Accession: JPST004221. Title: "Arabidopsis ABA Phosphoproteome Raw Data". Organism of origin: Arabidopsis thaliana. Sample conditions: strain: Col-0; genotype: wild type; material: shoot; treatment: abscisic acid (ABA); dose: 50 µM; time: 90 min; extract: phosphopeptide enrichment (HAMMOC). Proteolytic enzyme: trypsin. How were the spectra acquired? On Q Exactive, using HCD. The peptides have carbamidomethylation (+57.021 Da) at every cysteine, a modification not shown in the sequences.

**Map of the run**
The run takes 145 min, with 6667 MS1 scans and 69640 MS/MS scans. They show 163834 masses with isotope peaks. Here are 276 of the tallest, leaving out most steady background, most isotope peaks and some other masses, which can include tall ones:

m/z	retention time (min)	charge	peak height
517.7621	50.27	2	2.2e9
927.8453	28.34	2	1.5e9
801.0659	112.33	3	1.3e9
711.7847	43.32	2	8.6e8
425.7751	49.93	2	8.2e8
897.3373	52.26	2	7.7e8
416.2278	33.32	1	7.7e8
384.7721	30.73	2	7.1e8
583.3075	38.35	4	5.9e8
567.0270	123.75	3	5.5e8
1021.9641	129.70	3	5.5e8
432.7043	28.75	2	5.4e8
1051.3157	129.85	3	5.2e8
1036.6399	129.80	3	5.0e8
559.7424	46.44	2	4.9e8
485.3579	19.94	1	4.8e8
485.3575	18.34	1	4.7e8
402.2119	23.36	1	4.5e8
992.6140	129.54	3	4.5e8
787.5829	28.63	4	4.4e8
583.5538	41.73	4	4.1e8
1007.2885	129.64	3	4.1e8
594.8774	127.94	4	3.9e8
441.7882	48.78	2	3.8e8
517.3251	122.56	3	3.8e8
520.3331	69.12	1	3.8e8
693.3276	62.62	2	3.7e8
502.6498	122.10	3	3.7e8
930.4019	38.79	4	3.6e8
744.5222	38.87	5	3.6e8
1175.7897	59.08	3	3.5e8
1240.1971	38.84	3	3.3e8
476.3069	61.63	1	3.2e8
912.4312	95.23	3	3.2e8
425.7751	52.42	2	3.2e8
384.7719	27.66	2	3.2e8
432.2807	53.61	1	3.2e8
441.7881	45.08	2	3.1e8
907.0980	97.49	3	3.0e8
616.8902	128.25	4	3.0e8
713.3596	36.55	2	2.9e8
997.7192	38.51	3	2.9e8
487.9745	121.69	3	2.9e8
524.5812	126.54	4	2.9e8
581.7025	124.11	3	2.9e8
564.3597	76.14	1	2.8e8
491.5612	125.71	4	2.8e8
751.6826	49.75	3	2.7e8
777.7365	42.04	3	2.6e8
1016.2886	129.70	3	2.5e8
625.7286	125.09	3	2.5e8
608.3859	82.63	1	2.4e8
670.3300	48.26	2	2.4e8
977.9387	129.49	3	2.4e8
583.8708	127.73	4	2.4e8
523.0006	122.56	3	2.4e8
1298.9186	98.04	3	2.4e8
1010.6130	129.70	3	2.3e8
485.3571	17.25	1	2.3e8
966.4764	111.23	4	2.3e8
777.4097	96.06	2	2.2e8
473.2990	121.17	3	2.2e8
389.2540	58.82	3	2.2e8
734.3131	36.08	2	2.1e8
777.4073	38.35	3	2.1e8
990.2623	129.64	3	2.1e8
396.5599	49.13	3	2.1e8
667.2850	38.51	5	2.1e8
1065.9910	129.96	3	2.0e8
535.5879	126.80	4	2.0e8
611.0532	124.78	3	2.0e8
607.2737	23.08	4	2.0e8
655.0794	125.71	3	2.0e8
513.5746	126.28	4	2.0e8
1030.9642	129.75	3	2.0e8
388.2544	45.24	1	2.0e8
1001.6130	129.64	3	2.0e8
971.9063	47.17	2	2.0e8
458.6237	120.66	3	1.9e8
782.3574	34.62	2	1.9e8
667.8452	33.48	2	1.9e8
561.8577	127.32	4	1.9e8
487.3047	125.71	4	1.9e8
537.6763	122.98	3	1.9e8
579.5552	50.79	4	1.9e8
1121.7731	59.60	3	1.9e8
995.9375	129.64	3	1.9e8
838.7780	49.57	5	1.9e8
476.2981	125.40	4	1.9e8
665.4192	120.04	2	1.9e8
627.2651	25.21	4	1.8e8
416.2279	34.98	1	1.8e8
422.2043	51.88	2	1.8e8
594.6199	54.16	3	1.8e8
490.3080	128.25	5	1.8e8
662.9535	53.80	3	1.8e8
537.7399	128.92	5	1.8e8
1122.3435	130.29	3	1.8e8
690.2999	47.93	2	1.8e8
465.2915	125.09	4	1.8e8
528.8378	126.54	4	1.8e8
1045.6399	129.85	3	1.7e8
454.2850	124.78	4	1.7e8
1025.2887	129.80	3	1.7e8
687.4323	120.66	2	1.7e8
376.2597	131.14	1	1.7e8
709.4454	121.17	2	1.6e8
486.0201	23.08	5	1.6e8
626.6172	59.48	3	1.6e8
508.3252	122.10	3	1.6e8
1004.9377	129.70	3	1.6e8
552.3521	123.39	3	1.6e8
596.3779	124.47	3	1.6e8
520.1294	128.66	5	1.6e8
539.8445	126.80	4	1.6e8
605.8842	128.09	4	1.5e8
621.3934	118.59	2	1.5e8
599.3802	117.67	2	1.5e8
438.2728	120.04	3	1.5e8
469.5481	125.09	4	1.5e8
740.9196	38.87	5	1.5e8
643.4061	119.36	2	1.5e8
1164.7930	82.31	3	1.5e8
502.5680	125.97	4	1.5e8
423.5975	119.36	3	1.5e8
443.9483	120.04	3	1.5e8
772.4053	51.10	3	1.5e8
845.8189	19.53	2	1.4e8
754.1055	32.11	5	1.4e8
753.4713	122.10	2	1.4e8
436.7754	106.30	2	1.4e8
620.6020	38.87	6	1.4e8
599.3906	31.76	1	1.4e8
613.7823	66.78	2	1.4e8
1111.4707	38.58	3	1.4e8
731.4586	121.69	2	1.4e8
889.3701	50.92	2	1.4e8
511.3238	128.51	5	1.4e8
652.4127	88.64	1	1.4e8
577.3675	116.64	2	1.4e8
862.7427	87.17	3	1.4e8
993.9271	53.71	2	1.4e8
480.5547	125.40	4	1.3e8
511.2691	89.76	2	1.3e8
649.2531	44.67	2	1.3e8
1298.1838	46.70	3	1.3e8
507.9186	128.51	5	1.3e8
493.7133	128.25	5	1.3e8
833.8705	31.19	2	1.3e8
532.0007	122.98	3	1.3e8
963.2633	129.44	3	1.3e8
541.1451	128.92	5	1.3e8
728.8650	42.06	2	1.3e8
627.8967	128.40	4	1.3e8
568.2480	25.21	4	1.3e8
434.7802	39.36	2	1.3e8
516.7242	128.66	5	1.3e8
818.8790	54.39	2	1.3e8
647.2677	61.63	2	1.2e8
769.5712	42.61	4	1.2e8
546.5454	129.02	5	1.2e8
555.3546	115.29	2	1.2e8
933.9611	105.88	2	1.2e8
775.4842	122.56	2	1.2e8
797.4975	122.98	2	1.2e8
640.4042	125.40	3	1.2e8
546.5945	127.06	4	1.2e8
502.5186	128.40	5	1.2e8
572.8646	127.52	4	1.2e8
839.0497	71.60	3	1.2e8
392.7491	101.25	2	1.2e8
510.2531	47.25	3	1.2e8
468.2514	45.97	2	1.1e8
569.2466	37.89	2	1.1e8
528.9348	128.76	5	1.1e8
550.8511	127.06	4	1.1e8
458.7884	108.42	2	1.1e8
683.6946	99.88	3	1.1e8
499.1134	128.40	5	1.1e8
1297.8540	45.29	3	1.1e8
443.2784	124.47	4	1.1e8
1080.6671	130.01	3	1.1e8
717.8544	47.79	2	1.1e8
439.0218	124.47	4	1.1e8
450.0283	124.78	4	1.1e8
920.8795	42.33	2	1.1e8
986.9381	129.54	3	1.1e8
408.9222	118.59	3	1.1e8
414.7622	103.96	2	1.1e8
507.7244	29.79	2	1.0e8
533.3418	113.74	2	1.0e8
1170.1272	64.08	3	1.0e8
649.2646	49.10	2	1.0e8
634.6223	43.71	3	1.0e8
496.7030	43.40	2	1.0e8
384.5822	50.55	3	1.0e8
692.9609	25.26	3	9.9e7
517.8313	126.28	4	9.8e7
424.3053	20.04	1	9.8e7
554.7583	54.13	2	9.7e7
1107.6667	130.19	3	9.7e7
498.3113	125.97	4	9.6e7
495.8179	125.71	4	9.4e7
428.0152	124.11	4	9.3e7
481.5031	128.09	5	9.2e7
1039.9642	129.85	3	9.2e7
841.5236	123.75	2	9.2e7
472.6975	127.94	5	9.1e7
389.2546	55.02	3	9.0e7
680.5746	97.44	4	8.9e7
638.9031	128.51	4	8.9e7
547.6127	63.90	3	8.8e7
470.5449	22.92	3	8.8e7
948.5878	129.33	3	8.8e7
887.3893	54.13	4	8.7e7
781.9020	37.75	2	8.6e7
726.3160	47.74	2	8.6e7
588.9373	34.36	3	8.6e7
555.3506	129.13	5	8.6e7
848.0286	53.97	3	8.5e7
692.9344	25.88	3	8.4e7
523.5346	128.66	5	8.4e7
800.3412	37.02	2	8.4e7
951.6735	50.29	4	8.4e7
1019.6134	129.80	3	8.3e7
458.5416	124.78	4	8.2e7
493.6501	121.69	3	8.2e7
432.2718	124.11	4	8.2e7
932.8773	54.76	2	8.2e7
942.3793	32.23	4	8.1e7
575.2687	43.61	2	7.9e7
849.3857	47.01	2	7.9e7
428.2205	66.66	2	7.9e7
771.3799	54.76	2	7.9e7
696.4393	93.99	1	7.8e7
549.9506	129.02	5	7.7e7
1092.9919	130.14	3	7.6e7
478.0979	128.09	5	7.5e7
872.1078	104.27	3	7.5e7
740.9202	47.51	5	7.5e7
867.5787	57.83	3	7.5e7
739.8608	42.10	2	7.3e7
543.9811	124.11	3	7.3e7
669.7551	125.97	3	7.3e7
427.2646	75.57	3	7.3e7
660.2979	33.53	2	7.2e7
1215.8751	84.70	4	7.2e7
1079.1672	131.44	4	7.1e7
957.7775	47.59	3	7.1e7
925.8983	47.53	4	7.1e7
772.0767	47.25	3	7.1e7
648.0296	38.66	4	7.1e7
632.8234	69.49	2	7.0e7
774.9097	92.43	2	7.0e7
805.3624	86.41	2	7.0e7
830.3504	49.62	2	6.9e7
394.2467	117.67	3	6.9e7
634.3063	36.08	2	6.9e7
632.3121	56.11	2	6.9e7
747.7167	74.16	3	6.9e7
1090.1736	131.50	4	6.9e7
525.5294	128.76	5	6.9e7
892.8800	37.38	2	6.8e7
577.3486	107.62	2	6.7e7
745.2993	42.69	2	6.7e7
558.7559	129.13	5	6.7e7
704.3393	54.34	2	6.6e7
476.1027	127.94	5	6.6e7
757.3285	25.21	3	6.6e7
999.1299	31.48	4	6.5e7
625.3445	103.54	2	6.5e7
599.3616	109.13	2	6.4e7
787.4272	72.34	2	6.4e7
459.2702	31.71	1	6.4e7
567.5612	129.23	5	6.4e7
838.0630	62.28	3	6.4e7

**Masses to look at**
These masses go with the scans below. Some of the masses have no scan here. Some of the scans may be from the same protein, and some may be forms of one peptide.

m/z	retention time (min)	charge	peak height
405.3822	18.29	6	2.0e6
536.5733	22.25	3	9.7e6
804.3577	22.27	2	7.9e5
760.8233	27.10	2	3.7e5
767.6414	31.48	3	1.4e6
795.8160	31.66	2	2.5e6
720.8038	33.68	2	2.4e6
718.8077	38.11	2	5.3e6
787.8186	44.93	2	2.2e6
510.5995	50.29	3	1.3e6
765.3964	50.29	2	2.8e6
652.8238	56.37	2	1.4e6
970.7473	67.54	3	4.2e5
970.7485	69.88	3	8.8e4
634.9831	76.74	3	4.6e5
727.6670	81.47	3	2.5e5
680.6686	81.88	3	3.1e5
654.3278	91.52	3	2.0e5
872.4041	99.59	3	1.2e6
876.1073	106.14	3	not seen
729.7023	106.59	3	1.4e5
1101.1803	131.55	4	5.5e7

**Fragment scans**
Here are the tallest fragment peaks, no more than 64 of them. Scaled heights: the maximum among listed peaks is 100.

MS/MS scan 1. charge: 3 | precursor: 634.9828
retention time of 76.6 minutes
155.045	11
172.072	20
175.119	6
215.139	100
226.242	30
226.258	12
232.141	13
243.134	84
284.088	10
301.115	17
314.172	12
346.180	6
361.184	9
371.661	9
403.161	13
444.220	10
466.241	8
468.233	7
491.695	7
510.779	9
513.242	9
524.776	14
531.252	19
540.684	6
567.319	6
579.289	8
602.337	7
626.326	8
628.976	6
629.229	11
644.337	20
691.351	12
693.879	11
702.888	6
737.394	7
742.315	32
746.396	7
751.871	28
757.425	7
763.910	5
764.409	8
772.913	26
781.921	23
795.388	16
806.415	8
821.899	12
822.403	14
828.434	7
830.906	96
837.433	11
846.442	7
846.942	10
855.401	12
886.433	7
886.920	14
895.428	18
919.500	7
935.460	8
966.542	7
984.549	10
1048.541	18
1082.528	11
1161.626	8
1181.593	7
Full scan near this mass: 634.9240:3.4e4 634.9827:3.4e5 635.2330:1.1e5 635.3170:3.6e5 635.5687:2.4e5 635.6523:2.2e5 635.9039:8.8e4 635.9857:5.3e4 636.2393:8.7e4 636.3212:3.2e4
Peak identities:
mz,ion
175.119,y1
215.139,a2
232.141,y2
243.134,b2
314.172,b3
361.184,y3
371.661,y6^2+
444.220,y4-H3PO4
468.233,b9^2+
524.776,b10^2+
531.252,y5-H3PO4
628.976,p-H2O^3+
629.229,y5
644.337,y6-H3PO4
702.888,y13-H3PO4^2+
742.315,y6
746.396,y14-H3PO4^2+
751.871,y13^2+
757.425,y7-H3PO4
781.921,y15-H3PO4^2+
795.388,y14^2+
821.899,y15-H2O^2+
822.403,y15-H2O^2+ 13C
830.906,y15^2+
846.442,y16-H3PO4^2+
846.942,y16-H3PO4^2+ 13C
855.401,y7
886.920,y16-NH3^2+
895.428,y16^2+
935.460,b9
984.549,y9-H3PO4
1048.541,b10
1082.528,y9
1161.626,b11
1181.593,y10
Proposed peptide: LEASPSHVNLILST[Phospho]EGR (more likely than not) / LEASPSHVNLILS[Phospho]TEGR (less likely)
The peaks do not settle the modification site.
Source protein: Phosphoglucan, water dikinase, chloroplastic (GWD3, Q6ZY51)

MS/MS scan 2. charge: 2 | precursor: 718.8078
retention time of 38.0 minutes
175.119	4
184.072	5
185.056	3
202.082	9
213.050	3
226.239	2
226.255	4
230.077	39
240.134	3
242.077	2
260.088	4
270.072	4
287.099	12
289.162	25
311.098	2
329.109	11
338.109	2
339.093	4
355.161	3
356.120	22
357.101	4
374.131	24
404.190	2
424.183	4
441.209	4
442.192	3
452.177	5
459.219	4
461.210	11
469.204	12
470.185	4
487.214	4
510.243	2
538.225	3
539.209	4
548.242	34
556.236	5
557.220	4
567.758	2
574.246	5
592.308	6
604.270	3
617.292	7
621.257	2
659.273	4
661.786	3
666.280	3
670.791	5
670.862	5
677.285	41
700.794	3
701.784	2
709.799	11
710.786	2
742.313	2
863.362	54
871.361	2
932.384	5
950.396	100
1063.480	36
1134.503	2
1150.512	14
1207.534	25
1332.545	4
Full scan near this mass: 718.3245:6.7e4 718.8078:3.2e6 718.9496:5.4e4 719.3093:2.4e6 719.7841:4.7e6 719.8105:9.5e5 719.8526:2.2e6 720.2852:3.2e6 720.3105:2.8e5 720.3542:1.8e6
Peak identities:
mz,ion
175.119,y1
202.082,a2
213.050,b2-NH3
230.077,b2
242.077,internal DGS-H2O
260.088,internal DGS
270.072,b3-NH3
287.099,b3
289.162,y2
356.120,b4-H2O
357.101,b4-NH3
374.131,b4
404.190,y3
459.219,a5
461.210,y4
469.204,b5-H2O
470.185,b5-NH3
487.214,b5
548.242,y5
556.236,b6-H2O
557.220,b6-NH3
574.246,b6
604.270,y11^2+
659.273,y6-H2O
661.786,y12^2+
677.285,y6
709.799,p-H2O^2+
742.313,b7-H2O
863.362,y7
871.361,b8-H2O
932.384,y8-H2O
950.396,y8
1063.480,y9
1150.512,y10
1207.534,y11
Proposed peptide: NDGSLSWESGDNR (almost certain)
Source protein: Phosphoglucan, water dikinase, chloroplastic (GWD3, Q6ZY51)

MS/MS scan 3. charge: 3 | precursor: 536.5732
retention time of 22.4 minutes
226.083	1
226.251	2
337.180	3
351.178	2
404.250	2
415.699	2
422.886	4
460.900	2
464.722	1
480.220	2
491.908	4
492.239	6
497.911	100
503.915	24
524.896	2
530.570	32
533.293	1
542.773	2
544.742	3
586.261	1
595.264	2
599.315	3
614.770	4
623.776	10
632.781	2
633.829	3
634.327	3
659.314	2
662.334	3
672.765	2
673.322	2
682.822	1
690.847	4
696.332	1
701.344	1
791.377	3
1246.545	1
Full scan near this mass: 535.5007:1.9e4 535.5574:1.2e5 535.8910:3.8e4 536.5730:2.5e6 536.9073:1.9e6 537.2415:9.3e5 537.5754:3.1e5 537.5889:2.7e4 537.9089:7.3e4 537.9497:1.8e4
Peak identities:
mz,ion
226.083,b2-H2O
404.250,y4
464.722,y8^2+
503.915,p-H3PO4^3+
530.570,p-H2O^3+
533.293,y5
542.773,y9^2+
599.315,y10^2+
632.781,b11-H3PO4^2+
633.829,y11-H3PO4^2+
634.327,y11-H3PO4^2+ 13C
662.334,y6
672.765,b11-H2O^2+
690.847,y12-H3PO4^2+
791.377,y7
Proposed peptide: ENS[Phospho]LRHEEETGVK (almost certain)
Source protein: hypothetical protein (At4g39150, A0A384LIF6)

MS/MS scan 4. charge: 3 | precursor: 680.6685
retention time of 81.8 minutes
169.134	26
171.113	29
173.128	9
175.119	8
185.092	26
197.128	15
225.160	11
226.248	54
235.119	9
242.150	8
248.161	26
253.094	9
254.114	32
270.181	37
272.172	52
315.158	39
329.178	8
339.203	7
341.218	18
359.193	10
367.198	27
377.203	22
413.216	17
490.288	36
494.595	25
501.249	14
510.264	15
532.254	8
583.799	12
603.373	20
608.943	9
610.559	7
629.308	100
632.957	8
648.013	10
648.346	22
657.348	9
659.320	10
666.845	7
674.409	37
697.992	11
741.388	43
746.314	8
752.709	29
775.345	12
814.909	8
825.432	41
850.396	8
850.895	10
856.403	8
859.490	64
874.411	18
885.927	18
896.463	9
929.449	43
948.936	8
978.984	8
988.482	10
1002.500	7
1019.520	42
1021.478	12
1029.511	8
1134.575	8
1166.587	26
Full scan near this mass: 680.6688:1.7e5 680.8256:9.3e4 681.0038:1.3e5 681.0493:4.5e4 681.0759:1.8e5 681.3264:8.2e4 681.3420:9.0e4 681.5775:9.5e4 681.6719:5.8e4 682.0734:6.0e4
Peak identities:
mz,ion
171.113,b2
248.161,y2
270.181,b3
341.218,b4
359.193,y3-H2O
377.203,y3
490.288,y4
501.249,b5
510.264,y9^2+
583.799,y10^2+
603.373,y5
659.320,b7
674.409,y6
850.396,y15^2+
850.895,y15^2+ 13C
856.403,b9-H2O
859.490,y8
874.411,b9
1002.500,y9-NH3
1019.520,y9
1021.478,b10
1166.587,y10
Proposed peptide: GLVACTGSQFCGQAIIETK (almost certain)
Source protein: Ferredoxin--nitrite reductase, chloroplastic (NIR1, Q39161)

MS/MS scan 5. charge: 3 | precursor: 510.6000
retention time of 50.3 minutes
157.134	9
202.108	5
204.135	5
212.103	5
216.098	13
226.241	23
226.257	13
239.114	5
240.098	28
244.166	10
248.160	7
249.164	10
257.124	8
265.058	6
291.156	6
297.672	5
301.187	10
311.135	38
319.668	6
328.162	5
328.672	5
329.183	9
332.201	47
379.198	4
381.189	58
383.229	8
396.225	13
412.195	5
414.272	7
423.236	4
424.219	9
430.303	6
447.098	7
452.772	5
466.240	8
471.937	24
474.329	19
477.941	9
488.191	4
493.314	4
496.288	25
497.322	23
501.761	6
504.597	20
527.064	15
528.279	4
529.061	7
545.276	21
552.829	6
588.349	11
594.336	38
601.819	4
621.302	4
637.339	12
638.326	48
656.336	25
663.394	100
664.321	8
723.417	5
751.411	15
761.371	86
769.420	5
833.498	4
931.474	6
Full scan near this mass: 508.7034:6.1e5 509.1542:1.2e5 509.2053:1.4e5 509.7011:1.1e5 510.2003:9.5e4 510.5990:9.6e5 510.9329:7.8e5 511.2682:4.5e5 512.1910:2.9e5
Peak identities:
mz,ion
216.098,internal SAG
239.114,b2-H2O
240.098,b2-NH3
244.166,y2
249.164,y4^2+
257.124,b2
265.058,internal PS[Phospho]
311.135,b3-NH3
328.162,b3
329.183,internal ISAG
332.201,y6-H3PO4^2+
381.189,y6^2+
423.236,b4-H2O
424.219,b4-NH3
452.772,y9-H3PO4^2+
466.240,y8^2+
477.941,p-H3PO4^3+
496.288,y10-H3PO4^2+
497.322,y4
501.761,y9^2+
504.597,p-H2O^3+
528.279,b5
545.276,y10^2+
552.829,y11-H3PO4^2+
588.349,y12-H3PO4^2+
601.819,y11^2+
637.339,y12^2+
638.326,b7-H2O
656.336,b7
663.394,y6-H3PO4
664.321,y5
751.411,b8-H2O
761.371,y6
769.420,b8
833.498,y8-H3PO4
931.474,y8
Proposed peptide: QQAISAGLPS[Phospho]PRPK (almost certain)
Source protein: DENN domain and WD repeat-containing protein SCD1 (SCD1, Q8RXA7)

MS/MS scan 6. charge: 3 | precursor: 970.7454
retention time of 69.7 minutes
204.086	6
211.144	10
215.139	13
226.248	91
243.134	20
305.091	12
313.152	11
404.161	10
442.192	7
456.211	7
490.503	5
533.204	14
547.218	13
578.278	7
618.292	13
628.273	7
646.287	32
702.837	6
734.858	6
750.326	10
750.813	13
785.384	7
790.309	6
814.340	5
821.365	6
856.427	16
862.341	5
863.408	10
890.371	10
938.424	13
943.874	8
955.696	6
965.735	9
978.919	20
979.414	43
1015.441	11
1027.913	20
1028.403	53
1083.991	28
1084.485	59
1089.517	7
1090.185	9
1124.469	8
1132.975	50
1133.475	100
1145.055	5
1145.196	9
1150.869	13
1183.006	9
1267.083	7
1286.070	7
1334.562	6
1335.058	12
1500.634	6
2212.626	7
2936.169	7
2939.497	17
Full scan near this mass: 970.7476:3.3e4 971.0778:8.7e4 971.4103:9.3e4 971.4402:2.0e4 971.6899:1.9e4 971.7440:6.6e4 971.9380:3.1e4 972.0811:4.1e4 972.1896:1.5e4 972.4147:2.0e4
Peak identities:
mz,ion
215.139,a2
243.134,b2
305.091,internal SGC
404.161,internal SGCV
547.218,b5
578.278,y6
618.292,a6
628.273,b6-H2O
646.287,b6
750.326,y8
790.309,y16^2+
821.365,y9
856.427,b8
862.341,y18^2+
943.874,y19^2+
978.919,y21-H3PO4^2+
979.414,y21-H3PO4^2+ 13C
1015.441,y11
1027.913,y21^2+
1083.991,y23-H3PO4^2+
1084.485,y23-H3PO4^2+ 13C
1124.469,y23-NH3^2+
1132.975,y23^2+
1133.475,y23^2+ 13C
1334.562,y27^2+
1335.058,y27^2+ 13C
Proposed peptide: IESGCVPLPAYGSPEGS[Phospho]NGHAGDEGASSK (more likely than not) / IESGCVPLPAYGS[Phospho]PEGSNGHAGDEGASSK (less likely)
The peaks do not settle the modification site.
Source protein: Transcription factor SRM1 (SRM1, Q9FNN6)

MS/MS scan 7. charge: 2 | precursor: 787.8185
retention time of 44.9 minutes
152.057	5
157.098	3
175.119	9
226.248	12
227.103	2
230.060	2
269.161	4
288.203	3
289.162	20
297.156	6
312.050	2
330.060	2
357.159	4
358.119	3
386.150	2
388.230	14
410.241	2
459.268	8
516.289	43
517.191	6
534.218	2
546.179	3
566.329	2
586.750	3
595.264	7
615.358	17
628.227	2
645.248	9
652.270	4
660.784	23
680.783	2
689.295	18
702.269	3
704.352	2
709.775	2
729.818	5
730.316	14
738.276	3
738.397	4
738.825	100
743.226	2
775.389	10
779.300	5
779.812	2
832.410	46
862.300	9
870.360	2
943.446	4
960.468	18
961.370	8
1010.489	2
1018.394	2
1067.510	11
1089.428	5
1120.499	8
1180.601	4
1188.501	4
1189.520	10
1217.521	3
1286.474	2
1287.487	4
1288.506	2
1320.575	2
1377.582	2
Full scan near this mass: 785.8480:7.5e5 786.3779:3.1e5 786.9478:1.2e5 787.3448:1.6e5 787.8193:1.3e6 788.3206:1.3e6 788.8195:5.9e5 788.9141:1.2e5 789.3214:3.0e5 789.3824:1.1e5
Peak identities:
mz,ion
157.098,b2
175.119,y1
289.162,y2
357.159,b4-H3PO4
388.230,y3
459.268,y4
516.289,y5
517.191,b5-H3PO4
595.264,y11-H3PO4^2+
615.358,y6
645.248,b6-H3PO4
660.784,y12-H3PO4^2+
689.295,y13-H3PO4^2+
702.269,b7-H3PO4
709.775,y12^2+
738.825,p-H3PO4^2+
743.226,b6
775.389,y7
779.300,p-NH3^2+
832.410,y8
862.300,b8-H3PO4
943.446,y9-NH3
960.468,y9
961.370,b9-H3PO4
1018.394,b10-H3PO4
1089.428,b11-H3PO4
1120.499,y10
1188.501,b12-H3PO4
1189.520,y11-H3PO4
1286.474,b12
1287.487,y11
1377.582,y13-H3PO4
Proposed peptide: VGMS[Phospho]CQGCVGAVNR (almost certain)
Source protein: Copper transport protein CCH (CCH, O82089)

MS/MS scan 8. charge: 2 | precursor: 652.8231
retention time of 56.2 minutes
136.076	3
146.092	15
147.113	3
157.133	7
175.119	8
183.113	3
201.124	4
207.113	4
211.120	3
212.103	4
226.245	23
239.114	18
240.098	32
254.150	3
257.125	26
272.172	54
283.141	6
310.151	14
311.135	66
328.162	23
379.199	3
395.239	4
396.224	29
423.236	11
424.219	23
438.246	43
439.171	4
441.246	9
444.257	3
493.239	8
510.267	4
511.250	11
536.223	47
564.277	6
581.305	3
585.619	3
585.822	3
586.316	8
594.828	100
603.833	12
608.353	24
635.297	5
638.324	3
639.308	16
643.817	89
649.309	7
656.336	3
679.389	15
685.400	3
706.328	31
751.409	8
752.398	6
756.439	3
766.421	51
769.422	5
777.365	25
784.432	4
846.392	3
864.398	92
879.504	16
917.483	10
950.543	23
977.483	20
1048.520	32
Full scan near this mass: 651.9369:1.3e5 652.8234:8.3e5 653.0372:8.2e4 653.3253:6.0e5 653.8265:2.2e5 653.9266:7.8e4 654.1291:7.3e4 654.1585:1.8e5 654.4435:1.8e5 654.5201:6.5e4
Relative to scan 5, the neutral mass is about 225.15 Da lighter. Shared peaks include scan 5's b2, b3, b7 and b8. Moved by the same mass: that scan's y4 to 272.172 (y2 here), y5 to 439.171 (y3 here), y6 to 536.223 (y4 here), y8 to 706.328 (y6 here).
Peak identities:
mz,ion
175.119,y1
183.113,internal IS-H2O
201.124,internal IS
239.114,b2-H2O
240.098,b2-NH3
257.125,b2
272.172,y2
310.151,b3-H2O
311.135,b3-NH3
328.162,b3
423.236,b4-H2O
424.219,b4-NH3
438.246,y4-H3PO4
439.171,y3
441.246,b4
510.267,b5-H2O
511.250,b5-NH3
536.223,y4
581.305,b6-H2O
603.833,p-H3PO4^2+
608.353,y6-H3PO4
638.324,b7-H2O
639.308,b7-NH3
643.817,p-H2O^2+
649.309,y5
656.336,b7
679.389,y7-H3PO4
706.328,y6
751.409,b8-H2O
752.398,b8-NH3
766.421,y8-H3PO4
769.422,b8
777.365,y7
846.392,y8-H2O
864.398,y8
879.504,y9-H3PO4
950.543,y10-H3PO4
977.483,y9
1048.520,y10
Proposed peptide: QQAISAGLPS[Phospho]PR (almost certain)
Source protein: DENN domain and WD repeat-containing protein SCD1 (SCD1, Q8RXA7)

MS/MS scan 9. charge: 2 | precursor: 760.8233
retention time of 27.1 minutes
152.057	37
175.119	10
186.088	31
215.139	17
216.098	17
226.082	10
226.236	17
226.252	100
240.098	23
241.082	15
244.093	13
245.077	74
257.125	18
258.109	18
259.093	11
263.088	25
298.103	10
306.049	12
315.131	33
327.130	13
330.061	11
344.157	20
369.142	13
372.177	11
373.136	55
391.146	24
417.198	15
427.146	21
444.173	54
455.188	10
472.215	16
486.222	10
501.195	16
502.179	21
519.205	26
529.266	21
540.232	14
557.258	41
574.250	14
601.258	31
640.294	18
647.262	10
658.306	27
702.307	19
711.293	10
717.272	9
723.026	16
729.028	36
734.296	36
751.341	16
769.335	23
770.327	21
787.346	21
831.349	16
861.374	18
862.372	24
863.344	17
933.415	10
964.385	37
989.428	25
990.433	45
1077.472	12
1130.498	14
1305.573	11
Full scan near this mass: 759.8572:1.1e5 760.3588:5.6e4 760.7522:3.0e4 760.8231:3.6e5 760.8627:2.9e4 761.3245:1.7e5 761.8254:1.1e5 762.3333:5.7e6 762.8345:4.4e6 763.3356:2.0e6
Peak identities:
mz,ion
186.088,b2
215.139,internal LT
216.098,internal SQ
226.082,internal NE-H2O
240.098,internal QE-H2O
241.082,internal EE-H2O
244.093,internal NE
245.077,y2-H2O
257.125,internal QQ
258.109,internal QE
259.093,internal EE
263.088,y2
298.103,b3-NH3
315.131,b3
344.157,internal SQQ
372.177,internal EEL
373.136,y3-H2O
391.146,y3
427.146,b4-NH3
444.173,b4
472.215,internal SQQQ
486.222,internal NEEL
501.195,y4-H2O
502.179,y4-NH3
519.205,y4
529.266,a5
540.232,b5-NH3
557.258,b5
640.294,b6-H2O
647.262,y5
658.306,b6
717.272,y6-NH3
734.296,y6
769.335,b7-H2O
770.327,b7-NH3
787.346,b7
863.344,y7
964.385,y8
1077.472,y9
1130.498,b10
Proposed peptide: ANEELTESQQQED (almost certain)
Source protein: Protein TIC 100 (TIC100, Q8LPR8)

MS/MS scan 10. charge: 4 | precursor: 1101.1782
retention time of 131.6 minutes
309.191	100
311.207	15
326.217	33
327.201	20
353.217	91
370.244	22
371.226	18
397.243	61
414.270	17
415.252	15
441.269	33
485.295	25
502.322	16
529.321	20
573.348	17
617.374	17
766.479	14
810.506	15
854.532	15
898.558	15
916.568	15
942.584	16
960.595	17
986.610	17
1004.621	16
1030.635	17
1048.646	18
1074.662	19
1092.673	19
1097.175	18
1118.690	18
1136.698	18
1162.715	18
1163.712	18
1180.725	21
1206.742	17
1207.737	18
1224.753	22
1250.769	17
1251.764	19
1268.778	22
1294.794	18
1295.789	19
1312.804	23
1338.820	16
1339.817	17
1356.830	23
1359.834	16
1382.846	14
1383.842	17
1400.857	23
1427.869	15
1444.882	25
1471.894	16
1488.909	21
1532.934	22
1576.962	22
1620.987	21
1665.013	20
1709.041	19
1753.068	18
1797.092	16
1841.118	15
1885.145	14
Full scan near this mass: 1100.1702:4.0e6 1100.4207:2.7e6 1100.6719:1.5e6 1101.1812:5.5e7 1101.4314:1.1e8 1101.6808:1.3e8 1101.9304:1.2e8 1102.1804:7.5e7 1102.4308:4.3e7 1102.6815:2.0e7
Peak identities: -
Proposed peptide: unknown

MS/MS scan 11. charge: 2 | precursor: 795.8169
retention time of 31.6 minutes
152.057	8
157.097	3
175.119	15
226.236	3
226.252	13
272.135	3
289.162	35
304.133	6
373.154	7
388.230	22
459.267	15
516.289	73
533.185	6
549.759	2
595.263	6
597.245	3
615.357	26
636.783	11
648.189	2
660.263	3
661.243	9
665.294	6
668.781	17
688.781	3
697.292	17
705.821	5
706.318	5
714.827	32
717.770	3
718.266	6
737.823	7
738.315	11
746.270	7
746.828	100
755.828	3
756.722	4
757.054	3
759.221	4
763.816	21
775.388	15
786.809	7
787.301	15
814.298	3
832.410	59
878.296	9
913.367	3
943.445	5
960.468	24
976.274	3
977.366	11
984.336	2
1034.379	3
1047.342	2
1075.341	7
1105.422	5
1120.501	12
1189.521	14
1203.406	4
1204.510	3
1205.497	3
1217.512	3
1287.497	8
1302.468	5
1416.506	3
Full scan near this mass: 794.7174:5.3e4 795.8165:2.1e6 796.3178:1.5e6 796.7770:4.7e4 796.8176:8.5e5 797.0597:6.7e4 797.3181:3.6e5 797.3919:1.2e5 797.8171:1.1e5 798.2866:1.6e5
Relative to scan 7, this peptide measures about 16.00 Da heavier. Recurring here: scan 7's y4, y5, y6, y7, y8, y9, y10 and y11. Moved by the same mass, divided by the ion's charge: scan 7's b6 to 759.221, b12 to 1302.468, y12^2+ to 717.770.
Peak identities:
mz,ion
157.097,b2
175.119,y1
272.135,y2-NH3
289.162,y2
304.133,b3
373.154,b4-H3PO4
388.230,y3
459.267,y4
516.289,y5
533.185,b5-H3PO4
595.263,y11-H3PO4^2+
615.357,y6
661.243,b6-H3PO4
668.781,y12-H3PO4^2+
697.292,y13-H3PO4^2+
717.770,y12^2+
718.266,b7-H3PO4
746.828,p-H3PO4^2+
759.221,b6
763.816,p-CH4SO^2+
775.388,y7
786.809,p-H2O^2+
787.301,p-NH3^2+
832.410,y8
878.296,b8-H3PO4
943.445,y9-NH3
960.468,y9
976.274,b8
977.366,b9-H3PO4
1034.379,b10-H3PO4
1047.342,a9
1075.341,b9
1105.422,b11-H3PO4
1120.501,y10
1189.521,y11-H3PO4
1203.406,b11
1287.497,y11
1302.468,b12
1416.506,b13
Proposed peptide: VGM[Oxidation]S[Phospho]CQGCVGAVNR (almost certain)
Source protein: Copper transport protein CCH (CCH, O82089)

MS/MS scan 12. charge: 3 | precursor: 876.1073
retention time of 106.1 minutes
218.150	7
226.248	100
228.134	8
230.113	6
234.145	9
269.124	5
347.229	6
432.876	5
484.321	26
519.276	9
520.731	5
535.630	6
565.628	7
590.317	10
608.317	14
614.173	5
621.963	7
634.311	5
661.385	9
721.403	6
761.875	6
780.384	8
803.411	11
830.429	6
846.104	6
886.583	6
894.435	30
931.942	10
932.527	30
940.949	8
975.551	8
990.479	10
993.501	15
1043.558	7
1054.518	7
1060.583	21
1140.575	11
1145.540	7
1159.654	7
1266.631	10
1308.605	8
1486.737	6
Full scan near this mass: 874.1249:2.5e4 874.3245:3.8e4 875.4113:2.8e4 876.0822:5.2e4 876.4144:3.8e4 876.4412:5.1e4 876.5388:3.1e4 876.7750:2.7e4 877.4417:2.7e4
Peak identities:
mz,ion
218.150,y2
234.145,b4-NH3^2+
484.321,b4
519.276,y5
590.317,y6
780.384,y7
894.435,y8
940.949,y17-H2O^2+
993.501,y9
1054.518,b18^2+
1140.575,y10
1486.737,b13
Proposed peptide: IKLEPFVEGQTDEFVNW[Trp->Kynurenin]ATAEAK (about even)
Source protein: hypothetical protein (At4g39150, A0A384LIF6), if the peptide is right

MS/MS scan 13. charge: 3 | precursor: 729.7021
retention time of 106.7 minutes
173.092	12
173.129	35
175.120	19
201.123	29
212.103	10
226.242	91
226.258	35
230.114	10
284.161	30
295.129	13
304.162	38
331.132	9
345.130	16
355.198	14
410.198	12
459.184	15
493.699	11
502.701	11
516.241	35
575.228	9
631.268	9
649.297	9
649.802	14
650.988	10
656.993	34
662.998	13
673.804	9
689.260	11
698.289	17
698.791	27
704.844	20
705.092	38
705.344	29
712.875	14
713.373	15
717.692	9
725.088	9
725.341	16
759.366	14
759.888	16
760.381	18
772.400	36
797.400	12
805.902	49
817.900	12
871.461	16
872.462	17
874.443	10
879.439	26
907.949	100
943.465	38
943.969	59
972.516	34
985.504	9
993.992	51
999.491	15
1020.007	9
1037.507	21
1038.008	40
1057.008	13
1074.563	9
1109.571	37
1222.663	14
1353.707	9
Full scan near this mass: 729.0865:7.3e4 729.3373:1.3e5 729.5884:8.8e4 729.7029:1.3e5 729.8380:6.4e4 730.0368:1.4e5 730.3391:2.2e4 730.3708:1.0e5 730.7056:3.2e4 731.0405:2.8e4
Peak identities:
mz,ion
173.092,internal TA
173.129,a2
175.120,y1
201.123,b2
212.103,internal TAG-H2O
230.114,internal TAG
284.161,b3-H2O
355.198,b4-H2O
662.998,y18^3+
712.875,y12^2+
713.373,y12^2+ 13C
772.400,y6
797.400,y14-NH3^2+
805.902,y14^2+
871.461,y7
872.462,y7 13C
879.439,y15^2+
907.949,y16^2+
943.465,y17^2+
943.969,y17^2+ 13C
972.516,y8
993.992,y18^2+
1037.507,y19^2+
1038.008,y19^2+ 13C
1109.571,y9
1222.663,y10
1353.707,y11
Proposed peptide: LSTAGFGEAMLHTVGYIYTR (almost certain)
Source protein: hypothetical protein (At4g39150, A0A384LIF6)

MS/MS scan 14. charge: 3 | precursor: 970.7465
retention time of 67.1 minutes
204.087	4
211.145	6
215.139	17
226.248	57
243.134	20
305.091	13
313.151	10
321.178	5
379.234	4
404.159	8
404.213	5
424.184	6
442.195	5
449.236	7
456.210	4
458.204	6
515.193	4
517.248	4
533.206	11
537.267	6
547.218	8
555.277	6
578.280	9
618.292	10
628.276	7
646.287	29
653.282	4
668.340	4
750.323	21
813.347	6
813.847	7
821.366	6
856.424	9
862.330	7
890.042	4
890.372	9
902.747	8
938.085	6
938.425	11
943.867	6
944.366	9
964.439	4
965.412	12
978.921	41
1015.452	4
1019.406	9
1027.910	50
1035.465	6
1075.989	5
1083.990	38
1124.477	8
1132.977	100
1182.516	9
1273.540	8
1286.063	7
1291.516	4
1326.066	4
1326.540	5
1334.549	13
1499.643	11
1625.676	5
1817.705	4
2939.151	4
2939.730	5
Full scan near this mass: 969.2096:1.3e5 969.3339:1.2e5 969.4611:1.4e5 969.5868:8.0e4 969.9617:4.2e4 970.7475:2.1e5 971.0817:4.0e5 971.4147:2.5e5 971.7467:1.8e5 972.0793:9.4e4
Peak identities:
mz,ion
211.145,internal PL
215.139,a2
243.134,b2
305.091,internal SGC
321.178,y3
379.234,internal PLPA
404.159,internal SGCV
449.236,y5
547.218,b5
578.280,y6
618.292,a6
628.276,b6-H2O
646.287,b6
750.323,y8
813.347,y18-H3PO4^2+
813.847,y18-H3PO4^2+ 13C
821.366,y9
856.424,b8
862.330,y18^2+
890.042,y27^3+
890.372,y27^3+ 13C
938.085,p-H3PO4^3+
938.425,p-H3PO4^3+ 13C
943.867,y19^2+
944.366,y19^2+ 13C
978.921,y21-H3PO4^2+
1015.452,y11
1019.406,y21-NH3^2+
1027.910,y21^2+
1035.465,y22-H3PO4^2+
1083.990,y23-H3PO4^2+
1124.477,y23-NH3^2+
1132.977,y23^2+
1182.516,y24^2+
1273.540,y14
1334.549,y27^2+
1499.643,y16
1625.676,y18-H3PO4
Proposed peptide: IESGCVPLPAYGS[Phospho]PEGSNGHAGDEGASSK (almost certain)
Source protein: Transcription factor SRM1 (SRM1, Q9FNN6)

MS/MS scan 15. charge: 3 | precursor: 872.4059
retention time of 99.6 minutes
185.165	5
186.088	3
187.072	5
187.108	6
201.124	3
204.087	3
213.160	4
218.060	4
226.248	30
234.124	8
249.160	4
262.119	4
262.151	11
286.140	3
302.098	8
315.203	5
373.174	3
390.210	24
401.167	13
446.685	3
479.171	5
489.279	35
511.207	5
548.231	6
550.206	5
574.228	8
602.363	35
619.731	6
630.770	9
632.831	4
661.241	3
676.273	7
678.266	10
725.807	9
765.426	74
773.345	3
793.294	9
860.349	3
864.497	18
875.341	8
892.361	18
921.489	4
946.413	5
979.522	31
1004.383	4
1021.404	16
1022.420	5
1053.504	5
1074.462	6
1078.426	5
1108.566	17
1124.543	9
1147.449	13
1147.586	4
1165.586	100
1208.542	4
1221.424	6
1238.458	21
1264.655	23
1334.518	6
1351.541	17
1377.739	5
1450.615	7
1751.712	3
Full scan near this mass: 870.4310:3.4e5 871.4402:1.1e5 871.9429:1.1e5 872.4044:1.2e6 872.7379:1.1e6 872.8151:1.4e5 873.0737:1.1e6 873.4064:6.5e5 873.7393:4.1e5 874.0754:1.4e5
Peak identities:
mz,ion
185.165,internal LV-CO
187.072,internal EG
213.160,internal LV
218.060,internal GC
234.124,a2
262.119,b2
262.151,y2
286.140,internal VEG
302.098,internal GED
390.210,y3
401.167,internal DVEG
479.171,b4
489.279,y4
550.206,b5
602.363,y5
632.831,y11^2+
661.241,b6-NH3
678.266,b6
765.426,y6
793.294,b7
864.497,y7
875.341,b8-NH3
892.361,b8
979.522,y8
1004.383,b9-NH3
1021.404,b9
1078.426,b10
1108.566,y9
1147.586,y10-H2O
1165.586,y10
1221.424,b11-NH3
1238.458,b11
1264.655,y11
1334.518,b12-NH3
1351.541,b12
1377.739,y12
1450.615,b13
1751.712,b16
Proposed peptide: NFGCAQDVEGCLVGEDVYIVQSR (almost certain)
Source protein: Phosphoglucan, water dikinase, chloroplastic (GWD3, Q6ZY51)

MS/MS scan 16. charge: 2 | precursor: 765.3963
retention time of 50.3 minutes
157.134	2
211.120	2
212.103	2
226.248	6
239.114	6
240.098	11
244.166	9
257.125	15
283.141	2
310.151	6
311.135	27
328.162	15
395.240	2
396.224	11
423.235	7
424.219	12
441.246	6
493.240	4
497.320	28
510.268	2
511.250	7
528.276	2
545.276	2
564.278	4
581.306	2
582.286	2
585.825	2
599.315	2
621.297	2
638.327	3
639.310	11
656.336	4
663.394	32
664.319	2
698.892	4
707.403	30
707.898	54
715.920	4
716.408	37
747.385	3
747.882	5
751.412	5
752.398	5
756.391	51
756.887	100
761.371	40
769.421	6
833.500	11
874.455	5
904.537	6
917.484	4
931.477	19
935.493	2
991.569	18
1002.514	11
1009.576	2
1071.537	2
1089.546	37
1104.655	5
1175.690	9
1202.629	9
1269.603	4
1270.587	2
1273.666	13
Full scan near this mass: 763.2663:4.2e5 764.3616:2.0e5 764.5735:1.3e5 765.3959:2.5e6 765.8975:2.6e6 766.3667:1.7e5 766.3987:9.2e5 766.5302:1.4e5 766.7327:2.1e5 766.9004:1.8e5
Same neutral mass as scan 5, in a different charge state and at about the same time. Recurring here: that scan's b7, b8, y2, y4, y5, y6, y8 and y10^2+.
Peak identities:
mz,ion
239.114,b2-H2O
240.098,b2-NH3
244.166,y2
257.125,b2
310.151,b3-H2O
311.135,b3-NH3
328.162,b3
423.235,b4-H2O
424.219,b4-NH3
441.246,b4
497.320,y4
510.268,b5-H2O
511.250,b5-NH3
528.276,b5
545.276,y10^2+
581.306,b6-H2O
582.286,b6-NH3
599.315,b6
638.327,b7-H2O
639.310,b7-NH3
656.336,b7
663.394,y6-H3PO4
664.319,y5
716.408,p-H3PO4^2+
751.412,b8-H2O
752.398,b8-NH3
756.391,p-H2O^2+
756.887,p-NH3^2+
761.371,y6
769.421,b8
833.500,y8-H3PO4
874.455,y7
904.537,y9-H3PO4
931.477,y8
935.493,b10-H3PO4
991.569,y10-H3PO4
1002.514,y9
1071.537,y10-H2O
1089.546,y10
1104.655,y11-H3PO4
1175.690,y12-H3PO4
1202.629,y11
1269.603,b12-NH3
1273.666,y12
Proposed peptide: QQAISAGLPS[Phospho]PRPK (almost certain)
Source protein: DENN domain and WD repeat-containing protein SCD1 (SCD1, Q8RXA7)

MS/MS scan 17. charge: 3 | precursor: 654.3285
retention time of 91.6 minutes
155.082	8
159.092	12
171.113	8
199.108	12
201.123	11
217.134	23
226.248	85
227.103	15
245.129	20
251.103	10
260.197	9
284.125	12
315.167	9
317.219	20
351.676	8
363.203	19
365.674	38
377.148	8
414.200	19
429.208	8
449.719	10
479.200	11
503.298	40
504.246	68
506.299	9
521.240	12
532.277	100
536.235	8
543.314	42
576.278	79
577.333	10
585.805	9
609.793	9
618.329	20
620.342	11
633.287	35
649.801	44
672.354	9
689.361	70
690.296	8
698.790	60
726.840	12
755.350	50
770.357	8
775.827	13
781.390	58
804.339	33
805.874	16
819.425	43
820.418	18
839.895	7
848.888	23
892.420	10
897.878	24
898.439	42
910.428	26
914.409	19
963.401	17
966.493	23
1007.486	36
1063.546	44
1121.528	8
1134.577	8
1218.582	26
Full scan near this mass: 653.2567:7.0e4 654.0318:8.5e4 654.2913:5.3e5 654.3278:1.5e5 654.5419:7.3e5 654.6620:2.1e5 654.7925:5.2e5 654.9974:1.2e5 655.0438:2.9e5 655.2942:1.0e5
Peak identities:
mz,ion
251.103,a2
260.197,y2
284.125,internal EPG
363.203,internal PPPA
365.674,b6^2+
414.200,b7^2+
449.719,b8^2+
521.240,internal PFFE
532.277,y9^2+
536.235,b4
543.314,y5
633.287,b5
672.354,y6
819.425,y7
898.439,b8
966.493,y8
1063.546,y9
1134.577,y10
Proposed peptide: DYKEPPPAPFFEPGELK (almost certain)
Source protein: Probable aquaporin PIP1-5 (PIP1-5, Q8LAA6)

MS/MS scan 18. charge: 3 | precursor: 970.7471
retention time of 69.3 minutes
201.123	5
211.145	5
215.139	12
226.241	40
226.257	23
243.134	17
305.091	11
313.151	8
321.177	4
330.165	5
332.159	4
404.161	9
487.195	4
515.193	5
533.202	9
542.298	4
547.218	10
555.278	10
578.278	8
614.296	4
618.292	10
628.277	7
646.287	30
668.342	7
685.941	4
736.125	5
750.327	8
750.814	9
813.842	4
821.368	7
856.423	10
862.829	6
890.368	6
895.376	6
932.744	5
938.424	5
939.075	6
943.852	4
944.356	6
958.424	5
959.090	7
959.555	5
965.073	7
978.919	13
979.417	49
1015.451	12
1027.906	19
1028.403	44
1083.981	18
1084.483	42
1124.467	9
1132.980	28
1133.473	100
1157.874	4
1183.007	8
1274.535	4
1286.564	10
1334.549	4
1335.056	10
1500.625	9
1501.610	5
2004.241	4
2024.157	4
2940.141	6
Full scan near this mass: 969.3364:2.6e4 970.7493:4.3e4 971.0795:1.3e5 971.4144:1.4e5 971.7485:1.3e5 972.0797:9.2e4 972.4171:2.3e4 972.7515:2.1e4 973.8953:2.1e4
The same precursor as scan 14, but 2 min later. The peaks in common include that scan's y3, y6, y8, y9, y11, y21^2+, y23^2+ and y27^2+.
Peak identities:
mz,ion
215.139,a2
243.134,b2
305.091,internal SGC
321.177,y3
330.165,b3
332.159,internal PAY
404.161,internal SGCV
542.298,internal PLPAY
547.218,b5
578.278,y6
618.292,a6
628.277,b6-H2O
646.287,b6
750.327,y8
821.368,y9
856.423,b8
958.424,y10
965.073,p-NH3^3+
978.919,y21-H3PO4^2+
1015.451,y11
1027.906,y21^2+
1028.403,y21^2+ 13C
1083.981,y23-H3PO4^2+
1084.483,y23-H3PO4^2+ 13C
1124.467,y23-NH3^2+
1132.980,y23^2+
1334.549,y27^2+
1335.056,y27^2+ 13C
Proposed peptide: IESGCVPLPAYGS[Phospho]PEGSNGHAGDEGASSK (more likely than not) / IESGCVPLPAYGSPEGS[Phospho]NGHAGDEGASSK (less likely)
The peaks do not settle the modification site.
Source protein: Transcription factor SRM1 (SRM1, Q9FNN6)

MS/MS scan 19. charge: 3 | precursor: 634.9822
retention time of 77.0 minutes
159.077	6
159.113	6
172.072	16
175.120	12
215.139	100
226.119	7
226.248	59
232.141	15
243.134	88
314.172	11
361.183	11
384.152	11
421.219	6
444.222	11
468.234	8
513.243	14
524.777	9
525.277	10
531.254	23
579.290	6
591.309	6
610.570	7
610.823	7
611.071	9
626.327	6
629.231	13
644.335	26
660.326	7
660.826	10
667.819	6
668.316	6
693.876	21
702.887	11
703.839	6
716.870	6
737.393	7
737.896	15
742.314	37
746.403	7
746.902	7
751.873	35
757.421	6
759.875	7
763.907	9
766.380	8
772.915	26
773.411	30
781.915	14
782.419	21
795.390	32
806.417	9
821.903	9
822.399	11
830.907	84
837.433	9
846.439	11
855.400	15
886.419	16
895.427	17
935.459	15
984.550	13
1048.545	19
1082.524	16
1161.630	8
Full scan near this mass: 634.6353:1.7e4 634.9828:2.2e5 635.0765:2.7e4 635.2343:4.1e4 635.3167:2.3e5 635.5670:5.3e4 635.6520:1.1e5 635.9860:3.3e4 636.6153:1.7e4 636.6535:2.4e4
Peak identities:
mz,ion
159.077,internal AS
175.120,y1
215.139,a2
232.141,y2
243.134,b2
314.172,b3
361.183,y3
421.219,internal PSHV
444.222,y4-H3PO4
468.234,b9^2+
524.777,b10^2+
525.277,b10^2+ 13C
531.254,y5-H3PO4
629.231,y5
644.335,y6-H3PO4
702.887,y13-H3PO4^2+
742.314,y6
746.403,y14-H3PO4^2+
746.902,y14-H3PO4^2+ 13C
751.873,y13^2+
757.421,y7-H3PO4
781.915,y15-H3PO4^2+
782.419,y15-H3PO4^2+ 13C
795.390,y14^2+
821.903,y15-H2O^2+
822.399,y15-NH3^2+
830.907,y15^2+
846.439,y16-H3PO4^2+
855.400,y7
886.419,y16-H2O^2+
895.427,y16^2+
935.459,b9
984.550,y9-H3PO4
1048.545,b10
1082.524,y9
1161.630,b11
Proposed peptide: LEASPSHVNLILST[Phospho]EGR (more likely than not) / LEASPSHVNLILS[Phospho]TEGR (less likely)
The peaks do not settle the modification site.
Source protein: Phosphoglucan, water dikinase, chloroplastic (GWD3, Q6ZY51)

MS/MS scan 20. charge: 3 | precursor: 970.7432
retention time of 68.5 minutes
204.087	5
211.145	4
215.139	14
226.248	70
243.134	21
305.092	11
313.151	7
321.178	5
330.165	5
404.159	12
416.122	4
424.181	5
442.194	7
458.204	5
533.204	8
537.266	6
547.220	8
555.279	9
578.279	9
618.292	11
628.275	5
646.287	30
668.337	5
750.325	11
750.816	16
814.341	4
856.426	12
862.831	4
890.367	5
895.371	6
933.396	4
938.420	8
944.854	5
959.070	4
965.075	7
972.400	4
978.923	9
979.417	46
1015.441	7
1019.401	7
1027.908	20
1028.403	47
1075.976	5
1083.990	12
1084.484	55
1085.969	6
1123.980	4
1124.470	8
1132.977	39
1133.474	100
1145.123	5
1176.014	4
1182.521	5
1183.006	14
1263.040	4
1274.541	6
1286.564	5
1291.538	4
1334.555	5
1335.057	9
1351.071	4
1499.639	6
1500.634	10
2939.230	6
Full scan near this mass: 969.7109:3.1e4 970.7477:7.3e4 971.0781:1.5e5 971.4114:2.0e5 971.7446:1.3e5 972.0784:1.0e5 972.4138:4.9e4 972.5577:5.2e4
The same precursor as scan 14. Recurring here: that scan's y6, y8, y11, y16, y21^2+, y23^2+, y24^2+ and y27^2+.
Peak identities:
mz,ion
215.139,a2
243.134,b2
305.092,internal SGC
321.178,y3
330.165,b3
404.159,internal SGCV
547.220,b5
578.279,y6
618.292,a6
628.275,b6-H2O
646.287,b6
750.325,y8
856.426,b8
965.075,p-NH3^3+
978.923,y21-H3PO4^2+
1015.441,y11
1019.401,y21-NH3^2+
1027.908,y21^2+
1028.403,y21^2+ 13C
1083.990,y23-H3PO4^2+
1123.980,y23-H2O^2+
1124.470,y23-NH3^2+
1132.977,y23^2+
1133.474,y23^2+ 13C
1182.521,y24^2+
1334.555,y27^2+
1335.057,y27^2+ 13C
1499.639,y16
1500.634,y16 13C
Proposed peptide: IESGCVPLPAYGS[Phospho]PEGSNGHAGDEGASSK (highly likely)
Source protein: Transcription factor SRM1 (SRM1, Q9FNN6)

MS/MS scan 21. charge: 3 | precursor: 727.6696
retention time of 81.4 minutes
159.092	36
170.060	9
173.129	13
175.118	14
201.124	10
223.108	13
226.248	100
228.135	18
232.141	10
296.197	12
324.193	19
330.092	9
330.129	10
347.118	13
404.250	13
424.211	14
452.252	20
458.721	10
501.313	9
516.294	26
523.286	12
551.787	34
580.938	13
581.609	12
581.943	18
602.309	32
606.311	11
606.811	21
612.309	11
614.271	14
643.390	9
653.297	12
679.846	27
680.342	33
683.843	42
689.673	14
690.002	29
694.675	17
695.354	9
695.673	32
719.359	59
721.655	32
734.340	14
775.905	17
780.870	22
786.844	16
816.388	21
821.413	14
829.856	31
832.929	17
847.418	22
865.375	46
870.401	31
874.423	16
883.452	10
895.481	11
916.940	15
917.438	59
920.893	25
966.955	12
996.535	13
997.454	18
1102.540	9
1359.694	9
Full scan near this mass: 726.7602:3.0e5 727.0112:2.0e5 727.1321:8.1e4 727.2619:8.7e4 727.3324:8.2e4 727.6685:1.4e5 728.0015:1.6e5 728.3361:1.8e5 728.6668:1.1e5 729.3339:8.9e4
Peak identities:
mz,ion
296.197,a3
324.193,b3
347.118,internal SSGD
404.250,y4
424.211,y9^2+
452.252,b4
458.721,y10-H3PO4^2+
523.286,b5
780.870,y16-H3PO4^2+
816.388,y17-H3PO4^2+
829.856,y16^2+
847.418,y9
865.375,y17^2+
920.893,y18-NH3^2+
1102.540,y12-H3PO4
Proposed peptide: [Gln->pyro-Glu]-QLVQASSFHSVS[Phospho]PSSGDTGVK (highly likely)
Source protein: BZIP domain-containing protein (At2g46270, A0A5S9X7F5)

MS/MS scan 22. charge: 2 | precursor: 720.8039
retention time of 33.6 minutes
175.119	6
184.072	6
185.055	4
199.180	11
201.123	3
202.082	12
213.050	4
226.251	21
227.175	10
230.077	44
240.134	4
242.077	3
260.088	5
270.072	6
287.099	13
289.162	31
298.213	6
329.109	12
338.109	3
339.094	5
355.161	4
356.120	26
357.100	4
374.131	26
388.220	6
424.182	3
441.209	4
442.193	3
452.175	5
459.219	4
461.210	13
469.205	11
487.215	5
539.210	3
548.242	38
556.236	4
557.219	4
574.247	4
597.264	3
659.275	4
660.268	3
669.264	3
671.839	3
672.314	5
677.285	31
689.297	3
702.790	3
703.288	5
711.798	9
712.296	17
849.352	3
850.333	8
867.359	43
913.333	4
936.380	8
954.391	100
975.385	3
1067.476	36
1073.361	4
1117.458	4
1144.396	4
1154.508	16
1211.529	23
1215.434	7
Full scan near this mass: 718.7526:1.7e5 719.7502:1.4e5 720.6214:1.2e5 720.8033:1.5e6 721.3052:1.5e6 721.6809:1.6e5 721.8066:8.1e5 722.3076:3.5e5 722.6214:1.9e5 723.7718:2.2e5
Against scan 2, the neutral mass is about 3.99 Da heavier. The peaks in common include that scan's b4, b5, b6, y1, y2, y4, y5 and y6. Shifted by that mass: that scan's y7 to 867.359, y8 to 954.391, y9 to 1067.476, y10 to 1154.508, y11 to 1211.529.
Peak identities:
mz,ion
175.119,y1
201.123,internal SL
202.082,a2
213.050,b2-NH3
230.077,b2
242.077,internal DGS-H2O
260.088,internal DGS
270.072,b3-NH3
287.099,b3
289.162,y2
356.120,b4-H2O
357.100,b4-NH3
374.131,b4
459.219,a5
461.210,y4
469.205,b5-H2O
487.215,b5
548.242,y5
556.236,b6-H2O
557.219,b6-NH3
574.247,b6
597.264,y11-H2O^2+
659.275,y6-H2O
677.285,y6
711.798,p-H2O^2+
712.296,p-NH3^2+
849.352,y7-H2O
850.333,y7-NH3
867.359,y7
936.380,y8-H2O
954.391,y8
1067.476,y9
1154.508,y10
1211.529,y11
Proposed peptide: NDGSLSW[Trp->Kynurenin]ESGDNR (highly likely)
Source protein: Phosphoglucan, water dikinase, chloroplastic (GWD3, Q6ZY51)

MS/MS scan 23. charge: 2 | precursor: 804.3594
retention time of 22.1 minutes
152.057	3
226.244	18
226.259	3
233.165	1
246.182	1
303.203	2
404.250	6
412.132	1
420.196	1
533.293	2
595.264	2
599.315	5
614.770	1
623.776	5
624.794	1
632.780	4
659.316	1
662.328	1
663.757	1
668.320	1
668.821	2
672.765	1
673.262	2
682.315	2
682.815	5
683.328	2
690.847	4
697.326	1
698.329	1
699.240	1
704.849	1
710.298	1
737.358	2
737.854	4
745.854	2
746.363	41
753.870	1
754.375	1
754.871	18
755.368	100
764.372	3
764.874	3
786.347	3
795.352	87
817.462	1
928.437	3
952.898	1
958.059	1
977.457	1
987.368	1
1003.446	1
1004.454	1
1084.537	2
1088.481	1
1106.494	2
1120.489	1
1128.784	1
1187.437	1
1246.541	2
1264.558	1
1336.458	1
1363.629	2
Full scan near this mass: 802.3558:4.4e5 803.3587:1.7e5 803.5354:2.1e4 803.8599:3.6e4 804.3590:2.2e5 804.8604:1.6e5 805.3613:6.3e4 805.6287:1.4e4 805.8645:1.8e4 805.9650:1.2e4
The same neutral mass as scan 3, at another charge and at about the same time. The peaks in common include that scan's y4, y5 and y10^2+.
Peak identities:
mz,ion
246.182,y2
303.203,y3
404.250,y4
533.293,y5
599.315,y10^2+
632.780,b11-H3PO4^2+
672.765,b11-H2O^2+
673.262,b11-NH3^2+
682.315,b12-H3PO4^2+
682.815,y11^2+
690.847,y12-H3PO4^2+
755.368,p-H3PO4^2+
795.352,p-H2O^2+
928.437,y8
1084.537,y9
1106.494,b9-H3PO4
1187.437,b9-NH3
1264.558,b11-H3PO4
1363.629,b12-H3PO4
Proposed peptide: ENS[Phospho]LRHEEETGVK (almost certain)
Source protein: hypothetical protein (At4g39150, A0A384LIF6)

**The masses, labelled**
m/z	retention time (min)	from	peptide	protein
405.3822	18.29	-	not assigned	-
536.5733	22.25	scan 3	ENS[Phospho]LRHEEETGVK	hypothetical protein (A0A384LIF6)
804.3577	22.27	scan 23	ENS[Phospho]LRHEEETGVK	hypothetical protein (A0A384LIF6)
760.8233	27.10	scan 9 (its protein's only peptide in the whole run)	ANEELTESQQQED	TIC100 (rests on one peptide)
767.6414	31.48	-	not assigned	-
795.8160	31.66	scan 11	VGM[Oxidation]S[Phospho]CQGCVGAVNR	CCH
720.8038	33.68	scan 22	NDGSLSW[Trp->Kynurenin]ESGDNR	GWD3
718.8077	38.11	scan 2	NDGSLSWESGDNR	GWD3
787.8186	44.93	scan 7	VGMS[Phospho]CQGCVGAVNR	CCH
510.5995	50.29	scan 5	QQAISAGLPS[Phospho]PRPK	SCD1
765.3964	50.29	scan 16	QQAISAGLPS[Phospho]PRPK	SCD1
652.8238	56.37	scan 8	QQAISAGLPS[Phospho]PR	SCD1
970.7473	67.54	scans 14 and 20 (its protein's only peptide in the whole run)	IESGCVPLPAYGS[Phospho]PEGSNGHAGDEGASSK	SRM1 (rests on one peptide)
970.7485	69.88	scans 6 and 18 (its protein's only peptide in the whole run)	IESGCVPLPAYGS[Phospho]PEGSNGHAGDEGASSK (site uncertain)	SRM1 (rests on one peptide)
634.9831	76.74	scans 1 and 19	LEASPSHVNLILST[Phospho]EGR (site uncertain)	GWD3
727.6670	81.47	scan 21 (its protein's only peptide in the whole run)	[Gln->pyro-Glu]-QLVQASSFHSVS[Phospho]PSSGDTGVK	BZIP domain-containing protein (A0A5S9X7F5) (rests on one peptide)
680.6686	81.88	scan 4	GLVACTGSQFCGQAIIETK	NIR1
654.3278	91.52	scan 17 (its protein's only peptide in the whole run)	DYKEPPPAPFFEPGELK	PIP1-5 (rests on one peptide)
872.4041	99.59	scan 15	NFGCAQDVEGCLVGEDVYIVQSR	GWD3
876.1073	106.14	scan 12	IKLEPFVEGQTDEFVNW[Trp->Kynurenin]ATAEAK (only a guess)	hypothetical protein (A0A384LIF6), if the peptide is right
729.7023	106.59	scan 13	LSTAGFGEAMLHTVGYIYTR	hypothetical protein (A0A384LIF6)
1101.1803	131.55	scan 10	likely an ethoxylated polymer, in a series 44.026 Da apart in neutral mass	-

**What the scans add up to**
- Scans 1, 2, 15, 19 and 22: 3 peptides of Phosphoglucan, water dikinase, chloroplastic (GWD3, Q6ZY51). These scans cover residues 136-148, 793-809 and 1170-1192 of its 1196 residues.
- Scans 3, 13 and 23: 2 peptides of hypothetical protein (At4g39150, A0A384LIF6). These scans cover residues 172-191 and 322-334 of its 345 residues. Scan 12 may belong here too.
- Scans 5, 8 and 16: 2 peptides of DENN domain and WD repeat-containing protein SCD1 (SCD1, Q8RXA7). These scans cover residues 761-774 of its 1187 residues.